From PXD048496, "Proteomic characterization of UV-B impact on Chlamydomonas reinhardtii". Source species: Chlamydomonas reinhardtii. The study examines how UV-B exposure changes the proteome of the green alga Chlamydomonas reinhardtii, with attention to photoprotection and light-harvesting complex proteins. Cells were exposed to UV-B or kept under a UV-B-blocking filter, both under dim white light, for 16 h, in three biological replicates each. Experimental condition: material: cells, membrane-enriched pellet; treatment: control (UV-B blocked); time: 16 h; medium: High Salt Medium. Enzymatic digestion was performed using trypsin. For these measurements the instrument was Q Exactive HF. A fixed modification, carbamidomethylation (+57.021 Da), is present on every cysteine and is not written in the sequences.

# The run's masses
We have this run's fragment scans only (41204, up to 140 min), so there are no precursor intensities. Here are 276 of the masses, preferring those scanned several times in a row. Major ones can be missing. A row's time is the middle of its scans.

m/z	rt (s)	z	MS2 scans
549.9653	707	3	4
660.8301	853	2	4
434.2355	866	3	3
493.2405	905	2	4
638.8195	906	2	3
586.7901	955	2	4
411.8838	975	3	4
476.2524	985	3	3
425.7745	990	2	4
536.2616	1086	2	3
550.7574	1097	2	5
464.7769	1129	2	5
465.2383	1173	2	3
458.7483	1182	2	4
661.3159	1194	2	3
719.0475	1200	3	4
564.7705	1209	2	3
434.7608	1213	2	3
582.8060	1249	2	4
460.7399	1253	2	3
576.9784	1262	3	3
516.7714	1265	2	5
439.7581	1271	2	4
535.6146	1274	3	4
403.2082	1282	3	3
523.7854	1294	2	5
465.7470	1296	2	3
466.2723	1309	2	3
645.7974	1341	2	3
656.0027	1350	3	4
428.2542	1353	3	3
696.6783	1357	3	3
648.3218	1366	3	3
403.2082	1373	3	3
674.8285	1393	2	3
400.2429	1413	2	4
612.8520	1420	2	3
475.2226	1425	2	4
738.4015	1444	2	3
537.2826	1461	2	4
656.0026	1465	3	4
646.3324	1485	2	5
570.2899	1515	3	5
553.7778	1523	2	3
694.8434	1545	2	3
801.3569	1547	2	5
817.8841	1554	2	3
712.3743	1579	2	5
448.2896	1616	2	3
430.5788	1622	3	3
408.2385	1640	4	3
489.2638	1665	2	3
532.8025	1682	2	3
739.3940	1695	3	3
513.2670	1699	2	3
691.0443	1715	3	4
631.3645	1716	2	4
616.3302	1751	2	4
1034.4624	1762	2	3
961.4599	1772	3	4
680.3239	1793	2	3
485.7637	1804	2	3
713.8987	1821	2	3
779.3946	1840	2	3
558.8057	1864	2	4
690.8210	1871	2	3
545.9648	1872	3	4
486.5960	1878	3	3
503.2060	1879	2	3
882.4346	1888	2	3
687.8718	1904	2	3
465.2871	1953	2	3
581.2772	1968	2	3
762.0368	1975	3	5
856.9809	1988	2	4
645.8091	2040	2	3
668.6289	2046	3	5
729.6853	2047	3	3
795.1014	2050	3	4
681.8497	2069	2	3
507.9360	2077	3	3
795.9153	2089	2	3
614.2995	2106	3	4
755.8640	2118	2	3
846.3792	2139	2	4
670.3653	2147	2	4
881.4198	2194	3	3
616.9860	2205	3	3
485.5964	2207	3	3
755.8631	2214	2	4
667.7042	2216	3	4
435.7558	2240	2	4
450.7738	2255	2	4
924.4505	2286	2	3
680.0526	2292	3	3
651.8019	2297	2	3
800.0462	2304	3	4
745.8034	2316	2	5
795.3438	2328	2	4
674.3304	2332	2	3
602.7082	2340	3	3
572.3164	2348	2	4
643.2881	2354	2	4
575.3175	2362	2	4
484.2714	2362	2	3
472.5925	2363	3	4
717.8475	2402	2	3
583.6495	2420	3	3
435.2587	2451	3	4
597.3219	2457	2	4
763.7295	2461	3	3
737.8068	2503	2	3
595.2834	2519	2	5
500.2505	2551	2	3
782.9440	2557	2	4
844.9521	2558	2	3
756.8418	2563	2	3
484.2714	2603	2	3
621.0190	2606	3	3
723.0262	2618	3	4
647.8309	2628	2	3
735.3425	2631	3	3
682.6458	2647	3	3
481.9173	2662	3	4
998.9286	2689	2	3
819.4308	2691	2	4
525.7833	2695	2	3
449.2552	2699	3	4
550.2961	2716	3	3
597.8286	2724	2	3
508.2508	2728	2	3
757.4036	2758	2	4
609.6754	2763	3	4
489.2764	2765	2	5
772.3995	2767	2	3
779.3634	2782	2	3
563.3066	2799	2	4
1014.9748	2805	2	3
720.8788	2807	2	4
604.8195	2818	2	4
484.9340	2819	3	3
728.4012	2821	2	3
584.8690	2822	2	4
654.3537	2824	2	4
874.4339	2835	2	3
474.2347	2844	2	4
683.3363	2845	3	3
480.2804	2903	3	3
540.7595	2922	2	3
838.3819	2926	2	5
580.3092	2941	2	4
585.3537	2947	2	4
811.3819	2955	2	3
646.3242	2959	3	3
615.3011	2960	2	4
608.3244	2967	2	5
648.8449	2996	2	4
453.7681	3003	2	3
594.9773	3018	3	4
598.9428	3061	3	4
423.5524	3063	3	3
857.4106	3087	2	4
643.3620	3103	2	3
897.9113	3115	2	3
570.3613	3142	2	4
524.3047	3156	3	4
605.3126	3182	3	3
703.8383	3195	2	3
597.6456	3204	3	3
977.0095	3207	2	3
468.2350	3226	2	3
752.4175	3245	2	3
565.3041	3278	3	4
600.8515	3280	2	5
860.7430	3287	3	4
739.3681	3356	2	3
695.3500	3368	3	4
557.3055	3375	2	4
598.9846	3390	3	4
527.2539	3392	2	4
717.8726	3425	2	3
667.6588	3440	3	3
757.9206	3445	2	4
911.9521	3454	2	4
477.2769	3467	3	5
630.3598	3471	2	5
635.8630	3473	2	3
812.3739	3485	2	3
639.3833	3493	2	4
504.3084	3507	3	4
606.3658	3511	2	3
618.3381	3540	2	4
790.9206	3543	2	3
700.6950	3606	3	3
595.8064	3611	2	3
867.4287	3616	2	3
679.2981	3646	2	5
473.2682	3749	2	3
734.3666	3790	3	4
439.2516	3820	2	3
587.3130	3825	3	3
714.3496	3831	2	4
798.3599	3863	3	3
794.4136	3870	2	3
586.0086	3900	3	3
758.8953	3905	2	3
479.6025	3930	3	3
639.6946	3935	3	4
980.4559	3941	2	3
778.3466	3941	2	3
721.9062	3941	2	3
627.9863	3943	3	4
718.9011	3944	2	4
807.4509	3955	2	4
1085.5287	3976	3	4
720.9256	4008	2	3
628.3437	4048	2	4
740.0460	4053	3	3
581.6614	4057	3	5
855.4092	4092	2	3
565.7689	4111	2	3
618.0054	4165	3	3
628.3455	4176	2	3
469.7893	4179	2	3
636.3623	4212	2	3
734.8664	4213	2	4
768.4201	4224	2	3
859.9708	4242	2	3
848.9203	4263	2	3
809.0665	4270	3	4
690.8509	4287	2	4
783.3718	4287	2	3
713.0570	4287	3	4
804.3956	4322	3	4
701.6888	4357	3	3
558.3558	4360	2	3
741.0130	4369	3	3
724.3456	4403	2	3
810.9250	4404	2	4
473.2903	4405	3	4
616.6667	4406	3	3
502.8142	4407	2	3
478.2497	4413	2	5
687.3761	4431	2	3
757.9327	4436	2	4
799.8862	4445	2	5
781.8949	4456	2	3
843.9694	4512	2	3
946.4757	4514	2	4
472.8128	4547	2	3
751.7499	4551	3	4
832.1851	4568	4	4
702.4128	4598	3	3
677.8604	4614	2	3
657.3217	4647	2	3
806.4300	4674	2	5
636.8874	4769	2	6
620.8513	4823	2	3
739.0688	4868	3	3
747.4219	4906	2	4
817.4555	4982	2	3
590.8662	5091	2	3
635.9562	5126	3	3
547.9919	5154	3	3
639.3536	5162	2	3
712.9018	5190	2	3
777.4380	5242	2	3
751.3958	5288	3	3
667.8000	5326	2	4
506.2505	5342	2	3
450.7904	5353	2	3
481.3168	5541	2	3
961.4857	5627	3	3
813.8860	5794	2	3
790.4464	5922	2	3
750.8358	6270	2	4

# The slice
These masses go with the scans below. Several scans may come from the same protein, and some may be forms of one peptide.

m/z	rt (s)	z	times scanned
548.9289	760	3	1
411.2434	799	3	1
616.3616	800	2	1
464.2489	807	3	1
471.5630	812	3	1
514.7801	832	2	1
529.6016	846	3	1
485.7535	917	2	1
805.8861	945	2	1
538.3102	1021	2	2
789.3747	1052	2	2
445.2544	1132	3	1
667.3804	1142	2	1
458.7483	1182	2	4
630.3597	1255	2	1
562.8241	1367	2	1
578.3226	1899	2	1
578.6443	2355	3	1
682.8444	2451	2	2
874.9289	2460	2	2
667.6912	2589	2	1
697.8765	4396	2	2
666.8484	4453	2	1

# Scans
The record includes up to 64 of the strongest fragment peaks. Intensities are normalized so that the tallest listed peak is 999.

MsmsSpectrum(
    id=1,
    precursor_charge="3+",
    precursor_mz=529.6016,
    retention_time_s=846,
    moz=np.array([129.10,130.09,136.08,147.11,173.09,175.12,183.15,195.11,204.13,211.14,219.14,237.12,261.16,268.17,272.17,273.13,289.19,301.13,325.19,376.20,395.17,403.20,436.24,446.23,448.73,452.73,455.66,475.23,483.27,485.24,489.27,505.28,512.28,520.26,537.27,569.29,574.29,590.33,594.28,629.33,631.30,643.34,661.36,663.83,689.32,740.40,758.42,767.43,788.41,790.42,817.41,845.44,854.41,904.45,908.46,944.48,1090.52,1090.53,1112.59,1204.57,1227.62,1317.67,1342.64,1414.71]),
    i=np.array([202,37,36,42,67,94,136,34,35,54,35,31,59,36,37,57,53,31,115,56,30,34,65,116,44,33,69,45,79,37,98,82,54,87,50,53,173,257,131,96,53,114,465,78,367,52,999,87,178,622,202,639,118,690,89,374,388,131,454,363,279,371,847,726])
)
Top candidate: ATPLNWSKDQANGGK (firm)
Ions assigned:
129.10 y1-H2O
130.09 y1-NH3
147.11 y1
173.09 b2
204.13 y2
261.16 y3
325.19 internal PLN
446.23 y5
452.73 y9²⁺
574.29 y6
594.28 y11-NH3²⁺
663.83 b12²⁺
689.32 y7
817.41 y8
904.45 y9
1090.53 y10
1204.57 y11
1317.67 y12
1414.71 y13

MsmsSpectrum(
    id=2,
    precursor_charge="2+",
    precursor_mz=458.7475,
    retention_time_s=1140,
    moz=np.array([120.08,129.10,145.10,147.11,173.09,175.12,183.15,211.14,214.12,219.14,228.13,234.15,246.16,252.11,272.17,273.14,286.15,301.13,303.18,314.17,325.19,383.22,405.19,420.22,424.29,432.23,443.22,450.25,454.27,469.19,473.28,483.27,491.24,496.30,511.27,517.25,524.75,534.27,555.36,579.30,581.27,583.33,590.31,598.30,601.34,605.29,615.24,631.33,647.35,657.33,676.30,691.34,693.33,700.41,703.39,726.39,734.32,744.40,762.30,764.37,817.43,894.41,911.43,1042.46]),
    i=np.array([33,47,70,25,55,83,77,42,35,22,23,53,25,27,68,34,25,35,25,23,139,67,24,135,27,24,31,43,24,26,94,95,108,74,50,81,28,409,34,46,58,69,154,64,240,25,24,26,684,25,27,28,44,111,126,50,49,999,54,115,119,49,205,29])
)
Against scan 1, this peptide measures about 670.30 Da lighter. Shared peaks include that scan's b2 and y1. Moved by the same mass: scan 1's y9 to 234.15 (y2 here), y10 to 420.22 (y3 here), y11 to 534.27 (y4 here), y12 to 647.35 (y5 here), y13 to 744.40 (y6 here).
Top candidate: ATPLNWSK (firm)
Ions assigned:
129.10 y1-H2O
145.10 a2
147.11 y1
173.09 b2
183.15 internal PL-CO
211.14 internal PL
228.13 internal LN
234.15 y2
273.14 internal NW-CO
301.13 internal NW
325.19 internal PLN
420.22 y3
511.27 internal PLNW
534.27 y4
598.30 internal PLNWS
647.35 y5
726.39 y6-H2O
744.40 y6
Further peaks fit a co-eluting peptide: VNLVCVGR [z=2] - y1 175.12, b2 214.12, y4 491.24, y5 590.31, y6 703.39, y7 817.43

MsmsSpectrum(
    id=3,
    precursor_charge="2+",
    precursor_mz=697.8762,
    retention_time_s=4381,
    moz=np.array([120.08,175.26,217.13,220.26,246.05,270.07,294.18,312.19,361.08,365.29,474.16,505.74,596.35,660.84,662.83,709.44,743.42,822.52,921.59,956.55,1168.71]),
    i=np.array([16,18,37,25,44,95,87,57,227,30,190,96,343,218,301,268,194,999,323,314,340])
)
Top candidate: (fo)-GCDLVIIPAGVPR (good)
Ions assigned:
246.05 b2
361.08 b3
474.16 b4
596.35 y6
709.44 y7
822.52 y8
921.59 y9

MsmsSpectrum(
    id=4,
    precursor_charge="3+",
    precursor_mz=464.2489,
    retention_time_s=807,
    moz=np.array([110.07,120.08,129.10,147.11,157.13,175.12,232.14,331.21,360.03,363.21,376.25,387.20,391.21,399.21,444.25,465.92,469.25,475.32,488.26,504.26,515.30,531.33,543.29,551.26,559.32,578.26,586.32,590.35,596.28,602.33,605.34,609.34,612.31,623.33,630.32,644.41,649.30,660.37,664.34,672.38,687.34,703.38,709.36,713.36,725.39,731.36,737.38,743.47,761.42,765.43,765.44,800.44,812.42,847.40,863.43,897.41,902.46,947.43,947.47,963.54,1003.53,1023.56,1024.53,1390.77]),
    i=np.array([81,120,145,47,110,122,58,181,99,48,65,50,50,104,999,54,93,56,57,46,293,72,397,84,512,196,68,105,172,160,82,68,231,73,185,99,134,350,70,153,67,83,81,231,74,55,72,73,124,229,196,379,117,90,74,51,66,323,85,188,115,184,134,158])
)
Top candidate: RTEGVSTTDIVGR (firm)
Ions assigned:
175.12 y1
232.14 y2
331.21 y3
387.20 b3
515.30 a5
543.29 b5
559.32 y5
602.33 a6
612.31 b6-H2O
630.32 b6
660.37 y6
703.38 a7
713.36 b7-H2O
731.36 b7
761.42 y7
947.43 b9
Further peaks fit a co-eluting peptide: KGDASHLATTEFDVTKK [z=4] - y1 147.11, y3 376.25, y4 475.32, y5 590.35, b7 709.36

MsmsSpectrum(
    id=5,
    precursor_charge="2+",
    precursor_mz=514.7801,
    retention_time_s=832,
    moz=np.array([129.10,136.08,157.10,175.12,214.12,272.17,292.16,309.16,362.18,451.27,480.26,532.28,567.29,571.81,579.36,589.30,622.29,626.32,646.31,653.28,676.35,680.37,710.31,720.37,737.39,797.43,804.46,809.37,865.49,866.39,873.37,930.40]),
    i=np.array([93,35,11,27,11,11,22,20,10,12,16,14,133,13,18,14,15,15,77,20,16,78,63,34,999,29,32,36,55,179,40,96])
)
Top candidate: YKGISTGFR (firm)
Ions assigned:
136.08 imm. Y
175.12 y1
292.16 b2
362.18 y3-NH3
480.26 y4
532.28 b5-NH3
567.29 y5
680.37 y6
720.37 y7-NH3
737.39 y7
865.49 y8

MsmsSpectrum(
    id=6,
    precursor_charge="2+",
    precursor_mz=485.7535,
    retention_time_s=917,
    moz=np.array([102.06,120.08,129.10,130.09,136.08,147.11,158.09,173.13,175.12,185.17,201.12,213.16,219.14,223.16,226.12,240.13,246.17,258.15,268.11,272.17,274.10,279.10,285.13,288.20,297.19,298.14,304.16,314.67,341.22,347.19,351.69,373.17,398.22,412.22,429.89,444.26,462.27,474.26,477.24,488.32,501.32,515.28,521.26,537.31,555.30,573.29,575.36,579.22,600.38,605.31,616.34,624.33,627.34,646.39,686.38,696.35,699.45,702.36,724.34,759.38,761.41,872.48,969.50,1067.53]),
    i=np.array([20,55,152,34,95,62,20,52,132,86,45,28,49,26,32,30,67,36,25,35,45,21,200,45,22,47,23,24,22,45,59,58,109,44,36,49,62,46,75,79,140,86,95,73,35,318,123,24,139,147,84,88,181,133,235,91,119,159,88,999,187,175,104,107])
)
Top candidate: FHLPEAEK (firm)
Ions assigned:
102.06 imm. E
120.08 imm. F
129.10 y1-H2O
130.09 y1-NH3
147.11 y1
258.15 y2-H2O
285.13 b2
347.19 y3
398.22 b3
412.22 y7²⁺
477.24 precursor-NH3²⁺
573.29 y5
686.38 y6
Further peaks fit a co-eluting peptide: GNYTEKDASSLIR [z=3] - y1 175.12, y2 288.20, y4 488.32, y5 575.36, y6 646.39, y7 761.41

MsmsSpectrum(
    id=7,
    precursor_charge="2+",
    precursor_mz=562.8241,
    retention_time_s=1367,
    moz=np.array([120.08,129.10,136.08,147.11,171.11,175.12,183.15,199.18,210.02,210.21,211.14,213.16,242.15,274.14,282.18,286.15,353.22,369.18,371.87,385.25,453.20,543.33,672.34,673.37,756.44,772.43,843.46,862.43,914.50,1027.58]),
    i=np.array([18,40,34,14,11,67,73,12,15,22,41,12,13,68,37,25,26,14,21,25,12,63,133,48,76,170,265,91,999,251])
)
Top candidate: LPAAIEQAVGR (good)
Ions assigned:
171.11 internal AV
175.12 y1
183.15 a2
211.14 b2
282.18 b3
353.22 b4
772.43 y7
843.46 y8
914.50 y9

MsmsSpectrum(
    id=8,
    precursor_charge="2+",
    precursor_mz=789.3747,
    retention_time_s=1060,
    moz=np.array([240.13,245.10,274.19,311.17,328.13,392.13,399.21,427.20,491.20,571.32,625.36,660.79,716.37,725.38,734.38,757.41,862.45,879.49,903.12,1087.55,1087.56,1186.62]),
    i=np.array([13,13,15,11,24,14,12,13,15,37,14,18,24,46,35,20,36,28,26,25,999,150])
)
Top candidate: M(ox)PM(ox)VPQQYPAEVR (firm)
Ions assigned:
245.10 b2
274.19 y2
328.13 b3-CH4SO
392.13 b3
427.20 b4-CH4SO
491.20 b4
571.32 y5
716.37 y6-H2O
734.38 y6
862.45 y7
1087.55 y9
1186.62 y10

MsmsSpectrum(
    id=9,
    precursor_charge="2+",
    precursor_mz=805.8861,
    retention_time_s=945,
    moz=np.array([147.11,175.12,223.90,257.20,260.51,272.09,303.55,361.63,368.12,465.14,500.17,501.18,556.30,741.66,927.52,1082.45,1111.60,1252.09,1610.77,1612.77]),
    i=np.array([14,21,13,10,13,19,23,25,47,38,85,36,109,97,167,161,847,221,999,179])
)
Top candidate: (fo)-NENNPSGQGRWPVK (speculative)
Ions assigned:
147.11 y1
272.09 b2
368.12 b3-H2O
500.17 b4
556.30 y10²⁺
927.52 y8
1082.45 b10
1111.60 y10
1610.77 precursor

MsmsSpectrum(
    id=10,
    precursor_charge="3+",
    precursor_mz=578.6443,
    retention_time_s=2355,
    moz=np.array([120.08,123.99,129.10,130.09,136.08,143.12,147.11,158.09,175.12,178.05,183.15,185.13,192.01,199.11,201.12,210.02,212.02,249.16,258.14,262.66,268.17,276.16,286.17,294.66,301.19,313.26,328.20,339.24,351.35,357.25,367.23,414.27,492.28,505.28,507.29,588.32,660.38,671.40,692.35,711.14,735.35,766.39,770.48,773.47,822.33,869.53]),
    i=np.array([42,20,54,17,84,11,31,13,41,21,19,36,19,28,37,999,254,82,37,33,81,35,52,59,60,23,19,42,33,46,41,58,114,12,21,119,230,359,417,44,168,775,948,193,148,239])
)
Top candidate: AGLKAM(ox)M(ox)PELLASIEK (good)
Ions assigned:
129.10 y1-H2O
130.09 y1-NH3
147.11 y1
258.14 y2-H2O
276.16 y2
294.66 b6²⁺
588.32 b6
660.38 y6
735.35 b7
773.47 y7

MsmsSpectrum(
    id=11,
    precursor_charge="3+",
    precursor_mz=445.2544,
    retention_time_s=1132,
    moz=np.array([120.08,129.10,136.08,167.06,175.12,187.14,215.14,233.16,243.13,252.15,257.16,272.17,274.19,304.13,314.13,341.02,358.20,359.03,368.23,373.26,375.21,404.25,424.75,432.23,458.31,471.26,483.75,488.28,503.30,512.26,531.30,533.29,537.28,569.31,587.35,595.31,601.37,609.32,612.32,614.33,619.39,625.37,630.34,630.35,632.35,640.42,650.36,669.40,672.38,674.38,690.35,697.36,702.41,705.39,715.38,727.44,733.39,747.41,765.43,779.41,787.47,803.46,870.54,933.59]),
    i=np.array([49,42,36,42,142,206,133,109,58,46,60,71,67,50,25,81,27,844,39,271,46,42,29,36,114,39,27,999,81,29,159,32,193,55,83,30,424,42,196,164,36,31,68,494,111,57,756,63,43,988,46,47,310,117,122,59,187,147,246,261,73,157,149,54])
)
Top candidate: KVM(ox)GVTTLDVVR (firm)
Ions assigned:
175.12 y1
257.16 y2-NH3
274.19 y2
304.13 internal VM(ox)G
358.20 b7-H2O²⁺
368.23 b4-CH4SO
373.26 y3
375.21 b3
432.23 b4
471.26 y4-NH3
488.28 y4
503.30 a5
531.30 b5
601.37 y5
614.33 b6-H2O
632.35 b6
669.40 b7-CH4SO
702.41 y6
705.39 a7
715.38 b7-H2O
733.39 b7
803.46 y7

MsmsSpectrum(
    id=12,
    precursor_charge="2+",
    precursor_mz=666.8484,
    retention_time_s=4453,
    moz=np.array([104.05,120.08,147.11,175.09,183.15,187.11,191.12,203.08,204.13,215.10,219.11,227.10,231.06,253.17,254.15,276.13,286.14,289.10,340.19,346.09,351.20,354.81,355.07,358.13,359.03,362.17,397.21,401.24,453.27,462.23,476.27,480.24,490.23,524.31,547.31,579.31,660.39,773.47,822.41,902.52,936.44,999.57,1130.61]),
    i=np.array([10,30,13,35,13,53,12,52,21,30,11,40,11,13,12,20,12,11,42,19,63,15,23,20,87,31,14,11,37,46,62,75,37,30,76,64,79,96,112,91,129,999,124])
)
Against scan 10, this peptide measures about 401.23 Da lighter. The peaks in common include scan 10's y1, y6 and y7.
Top candidate: AMMPELLASIEK (firm)
Ions assigned:
104.05 imm. M
147.11 y1
175.09 a2
203.08 b2
227.10 internal PE
340.19 internal PEL
453.27 internal PELL
476.27 y4
524.31 internal PELLA
547.31 y5
660.39 y6
773.47 y7
902.52 y8
999.57 y9
1130.61 y10

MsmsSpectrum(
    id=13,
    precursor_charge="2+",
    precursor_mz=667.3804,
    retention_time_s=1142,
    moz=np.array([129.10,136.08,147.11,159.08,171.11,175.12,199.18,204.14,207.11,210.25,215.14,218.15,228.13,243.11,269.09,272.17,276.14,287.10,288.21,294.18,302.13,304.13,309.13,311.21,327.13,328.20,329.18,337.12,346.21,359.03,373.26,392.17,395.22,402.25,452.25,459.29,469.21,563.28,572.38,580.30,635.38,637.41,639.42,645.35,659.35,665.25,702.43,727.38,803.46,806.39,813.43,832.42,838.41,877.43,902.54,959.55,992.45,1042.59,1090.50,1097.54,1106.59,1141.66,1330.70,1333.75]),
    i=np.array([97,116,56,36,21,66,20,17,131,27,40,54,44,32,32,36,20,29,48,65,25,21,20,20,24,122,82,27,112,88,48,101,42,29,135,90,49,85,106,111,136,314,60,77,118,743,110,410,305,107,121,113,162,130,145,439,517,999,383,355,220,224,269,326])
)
Same neutral mass as scan 11, at another charge and at about the same time. The peaks in common include that scan's y1, y3, y6 and y7.
Top candidate: KVM(ox)GVTTLDVVR (good)
Ions assigned:
175.12 y1
311.21 b3-CH4SO
373.26 y3
635.38 precursor-CH4SO²⁺
702.43 y6
803.46 y7
902.54 y8
959.55 y9
1042.59 y10-CH4SO
1106.59 y10
1141.66 y11-CH4SO
1333.75 precursor

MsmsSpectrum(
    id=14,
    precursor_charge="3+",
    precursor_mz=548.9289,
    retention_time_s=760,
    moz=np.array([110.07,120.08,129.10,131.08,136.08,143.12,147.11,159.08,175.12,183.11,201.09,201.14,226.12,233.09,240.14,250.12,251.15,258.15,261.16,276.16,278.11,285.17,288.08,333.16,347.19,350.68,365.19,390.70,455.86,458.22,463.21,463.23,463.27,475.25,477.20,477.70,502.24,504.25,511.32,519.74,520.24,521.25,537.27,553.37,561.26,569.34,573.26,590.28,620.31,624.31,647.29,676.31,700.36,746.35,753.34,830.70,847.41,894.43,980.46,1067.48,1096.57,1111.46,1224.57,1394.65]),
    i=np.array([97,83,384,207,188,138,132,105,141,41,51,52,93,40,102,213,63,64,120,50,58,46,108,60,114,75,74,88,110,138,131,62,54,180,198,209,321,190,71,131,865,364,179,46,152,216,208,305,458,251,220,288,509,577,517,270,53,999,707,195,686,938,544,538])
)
Top candidate: NYLHHNLYDQAEK (firm)
Ions assigned:
110.07 imm. H
129.10 y1-H2O
136.08 imm. Y
147.11 y1
250.12 a2
258.15 y2-H2O
276.16 y2
278.11 b2
333.16 b5²⁺
347.19 y3
365.19 internal HNL
458.22 y4-NH3
475.25 y4
519.74 b8-NH3²⁺
520.24 internal LYDQ
573.26 y5-NH3
590.28 y5
676.31 b11-H2O²⁺
753.34 y6
980.46 y8

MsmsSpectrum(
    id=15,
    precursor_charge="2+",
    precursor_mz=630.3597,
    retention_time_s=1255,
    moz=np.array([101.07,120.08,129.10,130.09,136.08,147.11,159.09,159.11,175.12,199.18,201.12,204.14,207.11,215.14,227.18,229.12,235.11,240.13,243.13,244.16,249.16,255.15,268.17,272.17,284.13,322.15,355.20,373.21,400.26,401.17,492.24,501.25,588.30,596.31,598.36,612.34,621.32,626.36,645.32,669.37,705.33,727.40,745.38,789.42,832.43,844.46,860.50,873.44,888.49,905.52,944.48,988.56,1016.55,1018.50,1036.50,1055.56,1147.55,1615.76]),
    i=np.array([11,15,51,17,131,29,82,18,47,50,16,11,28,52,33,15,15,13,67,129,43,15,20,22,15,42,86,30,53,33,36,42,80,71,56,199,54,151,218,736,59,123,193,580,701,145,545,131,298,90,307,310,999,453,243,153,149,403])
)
Top candidate: (fo)-RAITGVYVQPK (speculative); else RAIT(fo)GVYVQPK (speculative)
Ions assigned, assuming the first:
101.07 imm. Q
129.10 y1-H2O
130.09 y1-NH3
136.08 imm. Y
147.11 y1
244.16 y2
255.15 b5-H2O²⁺
355.20 y3-NH3
598.36 a6
626.36 b6
789.42 b7
860.50 a8
888.49 b8
988.56 a9
1016.55 b9

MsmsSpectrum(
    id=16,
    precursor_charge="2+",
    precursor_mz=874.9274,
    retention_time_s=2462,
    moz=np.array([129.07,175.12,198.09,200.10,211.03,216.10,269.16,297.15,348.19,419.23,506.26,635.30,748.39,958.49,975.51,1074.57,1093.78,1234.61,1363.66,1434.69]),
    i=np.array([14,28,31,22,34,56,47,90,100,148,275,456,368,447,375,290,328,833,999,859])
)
Top candidate: GASVAECVQVIESAGGSK (firm)
Ions assigned:
129.07 b2
198.09 b3-H2O
216.10 b3
297.15 b4-H2O
348.19 y4
419.23 y5
506.26 y6
635.30 y7
748.39 y8
958.49 y10-NH3
975.51 y10
1074.57 y11
1234.61 y12
1363.66 y13
1434.69 y14

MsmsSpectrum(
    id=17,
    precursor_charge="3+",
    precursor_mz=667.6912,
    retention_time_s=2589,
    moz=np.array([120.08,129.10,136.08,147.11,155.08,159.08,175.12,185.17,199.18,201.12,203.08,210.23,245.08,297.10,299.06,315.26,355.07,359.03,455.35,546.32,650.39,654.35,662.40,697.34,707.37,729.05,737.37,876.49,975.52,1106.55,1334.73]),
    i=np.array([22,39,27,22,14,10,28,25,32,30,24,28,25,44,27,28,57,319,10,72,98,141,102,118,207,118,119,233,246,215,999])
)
Top candidate: none found

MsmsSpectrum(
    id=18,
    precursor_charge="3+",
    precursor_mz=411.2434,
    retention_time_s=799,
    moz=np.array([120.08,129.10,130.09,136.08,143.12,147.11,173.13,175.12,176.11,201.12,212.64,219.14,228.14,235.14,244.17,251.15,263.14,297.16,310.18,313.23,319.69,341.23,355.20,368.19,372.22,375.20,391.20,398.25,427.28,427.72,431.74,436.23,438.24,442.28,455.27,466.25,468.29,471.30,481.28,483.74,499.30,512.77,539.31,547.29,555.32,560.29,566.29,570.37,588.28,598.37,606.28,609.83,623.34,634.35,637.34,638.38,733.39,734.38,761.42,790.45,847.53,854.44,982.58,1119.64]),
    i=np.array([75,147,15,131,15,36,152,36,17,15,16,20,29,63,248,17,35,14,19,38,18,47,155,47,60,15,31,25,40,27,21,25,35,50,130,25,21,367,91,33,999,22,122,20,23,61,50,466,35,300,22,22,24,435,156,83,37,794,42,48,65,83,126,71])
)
Top candidate: RAITGVYVQPK (firm)
Ions assigned:
129.10 y1-H2O
130.09 y1-NH3
136.08 imm. Y
147.11 y1
212.64 b4-H2O²⁺
235.14 internal VY-CO
244.17 y2
263.14 internal VY
313.23 a3
341.23 b3
355.20 y3-NH3
372.22 y3
391.20 internal YVQ
442.28 b4
481.28 b5-H2O
499.30 b5
570.37 a6
598.37 b6
634.35 y5
761.42 b7
790.45 y7

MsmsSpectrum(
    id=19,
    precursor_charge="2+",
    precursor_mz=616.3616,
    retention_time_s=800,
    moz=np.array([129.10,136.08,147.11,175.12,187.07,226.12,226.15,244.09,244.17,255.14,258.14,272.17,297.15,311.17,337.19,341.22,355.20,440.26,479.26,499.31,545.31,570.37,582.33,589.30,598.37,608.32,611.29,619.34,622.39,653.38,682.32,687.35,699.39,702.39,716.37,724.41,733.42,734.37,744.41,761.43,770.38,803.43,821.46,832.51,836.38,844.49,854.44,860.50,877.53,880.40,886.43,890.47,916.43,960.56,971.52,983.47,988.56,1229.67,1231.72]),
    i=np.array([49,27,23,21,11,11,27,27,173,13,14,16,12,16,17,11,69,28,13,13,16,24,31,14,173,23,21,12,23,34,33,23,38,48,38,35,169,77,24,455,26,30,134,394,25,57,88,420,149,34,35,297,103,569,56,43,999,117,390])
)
The same neutral mass as scan 18, in a different charge state and at about the same time. The peaks in common include scan 18's b6, b7, y1 and y2.
Top candidate: RAITGVYVQPK (firm)
Ions assigned:
129.10 y1-H2O
136.08 imm. Y
147.11 y1
226.12 internal QP
226.15 y2-H2O
244.17 y2
258.14 internal TGV
355.20 y3-NH3
570.37 a6
598.37 b6
733.42 y6
744.41 b7-NH3
761.43 b7
832.51 a8
860.50 b8
960.56 a9
988.56 b9
1231.72 precursor

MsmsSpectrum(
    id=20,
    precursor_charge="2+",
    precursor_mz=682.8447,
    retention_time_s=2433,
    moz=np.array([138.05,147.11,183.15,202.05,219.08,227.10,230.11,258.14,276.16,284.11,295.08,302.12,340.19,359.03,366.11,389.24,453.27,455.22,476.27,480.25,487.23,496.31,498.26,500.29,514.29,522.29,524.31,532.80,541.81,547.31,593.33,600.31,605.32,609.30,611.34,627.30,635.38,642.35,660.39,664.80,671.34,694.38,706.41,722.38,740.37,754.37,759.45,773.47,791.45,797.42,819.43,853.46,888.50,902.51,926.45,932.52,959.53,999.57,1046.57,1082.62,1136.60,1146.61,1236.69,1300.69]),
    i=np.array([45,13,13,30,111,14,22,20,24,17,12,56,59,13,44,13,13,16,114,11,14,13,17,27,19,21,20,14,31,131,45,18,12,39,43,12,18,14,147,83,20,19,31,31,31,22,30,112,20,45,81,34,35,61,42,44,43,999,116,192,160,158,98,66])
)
Relative to scan 12, this peptide measures about 31.99 Da heavier. Shared peaks include that scan's y1, y4, y5, y6, y7, y8 and y9.
Top candidate: AM(ox)M(ox)PELLASIEK (firm)
Ions assigned:
147.11 y1
219.08 b2
227.10 internal PE
258.14 y2-H2O
276.16 y2
295.08 internal M(ox)M(ox)
302.12 b3-CH4SO
340.19 internal PEL
366.11 b3
389.24 y3
453.27 internal PELL
476.27 y4
500.29 y9²⁺
524.31 internal PELLA
547.31 y5
611.34 internal PELLAS
660.39 y6
773.47 y7
902.51 y8
999.57 y9
1146.61 y10

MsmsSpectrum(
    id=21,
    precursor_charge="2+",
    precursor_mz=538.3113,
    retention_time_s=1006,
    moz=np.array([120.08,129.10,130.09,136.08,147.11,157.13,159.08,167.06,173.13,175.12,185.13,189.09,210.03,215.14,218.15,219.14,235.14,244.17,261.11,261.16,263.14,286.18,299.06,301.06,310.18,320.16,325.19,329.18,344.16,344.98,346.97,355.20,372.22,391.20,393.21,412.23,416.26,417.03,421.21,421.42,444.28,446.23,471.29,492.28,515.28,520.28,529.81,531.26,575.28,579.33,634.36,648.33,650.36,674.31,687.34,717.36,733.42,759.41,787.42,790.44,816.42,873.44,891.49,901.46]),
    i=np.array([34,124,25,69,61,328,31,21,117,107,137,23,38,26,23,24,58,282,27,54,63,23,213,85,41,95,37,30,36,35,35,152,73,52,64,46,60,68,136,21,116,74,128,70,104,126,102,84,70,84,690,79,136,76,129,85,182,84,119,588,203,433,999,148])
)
Relative to scan 18, this peptide measures about 156.10 Da lighter. Recurring here: scan 18's y1, y2, y3, y5 and y7. Shifted by that mass: scan 18's b3 to 185.13 (b2 here), b4 to 286.18 (b3 here).
Top candidate: AITGVYVQPK (firm)
Ions assigned:
129.10 y1-H2O
130.09 y1-NH3
136.08 imm. Y
147.11 y1
157.13 a2
159.08 internal TG
185.13 b2
215.14 internal IT
235.14 internal VY-CO
244.17 y2
263.14 internal VY
286.18 b3
320.16 internal GVY
325.19 b4-H2O
355.20 y3-NH3
372.22 y3
391.20 internal YVQ
421.21 internal TGVY
471.29 y4
634.36 y5
733.42 y6
790.44 y7
891.49 y8

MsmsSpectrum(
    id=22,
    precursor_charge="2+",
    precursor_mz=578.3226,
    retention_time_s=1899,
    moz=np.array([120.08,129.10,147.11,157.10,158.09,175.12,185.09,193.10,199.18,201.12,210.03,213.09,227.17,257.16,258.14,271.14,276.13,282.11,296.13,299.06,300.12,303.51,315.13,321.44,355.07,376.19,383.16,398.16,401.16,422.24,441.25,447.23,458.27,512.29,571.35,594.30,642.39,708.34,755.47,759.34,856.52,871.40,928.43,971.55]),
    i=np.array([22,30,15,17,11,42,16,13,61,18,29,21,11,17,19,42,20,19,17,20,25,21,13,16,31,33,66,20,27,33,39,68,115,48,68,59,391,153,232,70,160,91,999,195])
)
Top candidate: SPDTIAIPSVR (firm)
Ions assigned:
157.10 a2
158.09 y1-NH3
175.12 y1
185.09 b2
213.09 internal PD
257.16 y2-NH3
282.11 b3-H2O
300.12 b3
383.16 b4-H2O
401.16 b4
441.25 y4-NH3
458.27 y4
571.35 y5
642.39 y6
755.47 y7
856.52 y8
971.55 y9

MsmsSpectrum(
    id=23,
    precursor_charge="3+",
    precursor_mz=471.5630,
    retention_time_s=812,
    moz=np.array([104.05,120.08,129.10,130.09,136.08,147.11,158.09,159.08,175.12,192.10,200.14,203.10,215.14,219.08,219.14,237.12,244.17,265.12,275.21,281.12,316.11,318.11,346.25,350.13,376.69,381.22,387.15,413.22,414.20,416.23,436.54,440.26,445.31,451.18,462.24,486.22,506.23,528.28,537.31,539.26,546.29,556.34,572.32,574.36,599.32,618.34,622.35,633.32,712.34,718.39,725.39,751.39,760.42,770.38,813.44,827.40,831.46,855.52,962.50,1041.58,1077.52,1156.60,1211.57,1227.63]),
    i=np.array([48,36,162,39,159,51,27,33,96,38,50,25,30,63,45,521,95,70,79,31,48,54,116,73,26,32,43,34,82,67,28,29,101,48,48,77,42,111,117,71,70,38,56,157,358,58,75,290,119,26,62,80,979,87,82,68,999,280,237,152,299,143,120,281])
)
Top candidate: TYADMAGEEVAKK (firm)
Ions assigned:
104.05 imm. M
129.10 y1-H2O
130.09 y1-NH3
136.08 imm. Y
147.11 y1
200.14 internal AK
237.12 a2
265.12 b2
275.21 y2
316.11 internal GEE
318.11 internal ADM
346.25 y3
350.13 internal YAD
387.15 internal AGEE
416.23 y8²⁺
445.31 y4
451.18 b4
539.26 y10²⁺
556.34 y5-H2O
574.36 y5
760.42 y7
813.44 y8-H2O
831.46 y8
962.50 y9
1077.52 y10

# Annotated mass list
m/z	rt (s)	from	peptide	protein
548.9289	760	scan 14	NYLHHNLYDQAEK	Uncharacterized protein (A8HVA6)
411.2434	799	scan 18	RAITGVYVQPK	Pherophorin-C2 protein (Q3HTK5)
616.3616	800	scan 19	RAITGVYVQPK	Pherophorin-C2 protein (Q3HTK5)
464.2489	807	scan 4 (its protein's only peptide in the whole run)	RTEGVSTTDIVGR	ECT (rests on one peptide)
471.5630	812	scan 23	TYADMAGEEVAKK	CR057 protein (Q84X74)
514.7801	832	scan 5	YKGISTGFR	CR057 protein (Q84X74)
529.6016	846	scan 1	ATPLNWSKDQANGGK	Pherophorin-C2 protein (Q3HTK5)
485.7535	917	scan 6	FHLPEAEK	Lhl3
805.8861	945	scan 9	(fo)-NENNPSGQGRWPVK (only a guess)	Uncharacterized protein (A8HS59), if the peptide is right
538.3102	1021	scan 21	AITGVYVQPK	Pherophorin-C2 protein (Q3HTK5)
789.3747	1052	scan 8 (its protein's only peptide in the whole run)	M(ox)PM(ox)VPQQYPAEVR	Uncharacterized protein (A8JCW1) (rests on one peptide)
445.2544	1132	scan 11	KVM(ox)GVTTLDVVR	Malate dehydrogenase, mitochondrial (Q42686)
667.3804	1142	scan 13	KVM(ox)GVTTLDVVR	Malate dehydrogenase, mitochondrial (Q42686)
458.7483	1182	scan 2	ATPLNWSK	Pherophorin-C2 protein (Q3HTK5)
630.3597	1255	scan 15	(fo)-RAITGVYVQPK (only a guess)	Pherophorin-C2 protein (Q3HTK5), if the peptide is right
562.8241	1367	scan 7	LPAAIEQAVGR	Transmembrane 9 superfamily member (A8HQ21)
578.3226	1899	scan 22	SPDTIAIPSVR	Uncharacterized protein (A8IZ88)
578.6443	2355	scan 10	AGLKAM(ox)M(ox)PELLASIEK	Malate dehydrogenase, mitochondrial (Q42686)
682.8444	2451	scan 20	AM(ox)M(ox)PELLASIEK	Malate dehydrogenase, mitochondrial (Q42686)
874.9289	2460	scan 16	GASVAECVQVIESAGGSK	Uncharacterized protein (A8IZ88)
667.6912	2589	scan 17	unassigned	-
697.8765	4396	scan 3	(fo)-GCDLVIIPAGVPR	Malate dehydrogenase, mitochondrial (Q42686)
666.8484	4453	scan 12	AMMPELLASIEK	Malate dehydrogenase, mitochondrial (Q42686)

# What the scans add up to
- Scans 1, 2, 18, 19 and 21: 4 peptides of Pherophorin-C2 protein (Q3HTK5). These scans cover residues 765-775 and 796-810 of its 853 residues. Scan 15 may belong here too.
- Scans 3, 10, 11, 12, 13 and 20: 4 peptides of Malate dehydrogenase, mitochondrial (Q42686). These scans cover residues 129-141, 202-213 and 350-365 of its 373 residues.
- Scans 5 and 23: 2 peptides of CR057 protein (CHLRE_03g172300v5, Q84X74). These scans cover residues 97-105 and 144-156 of its 351 residues.
- Scans 16 and 22: 2 peptides of Uncharacterized protein (CHLRE_08g379200v5, A8IZ88). These scans cover residues 118-128 and 329-346 of its 346 residues.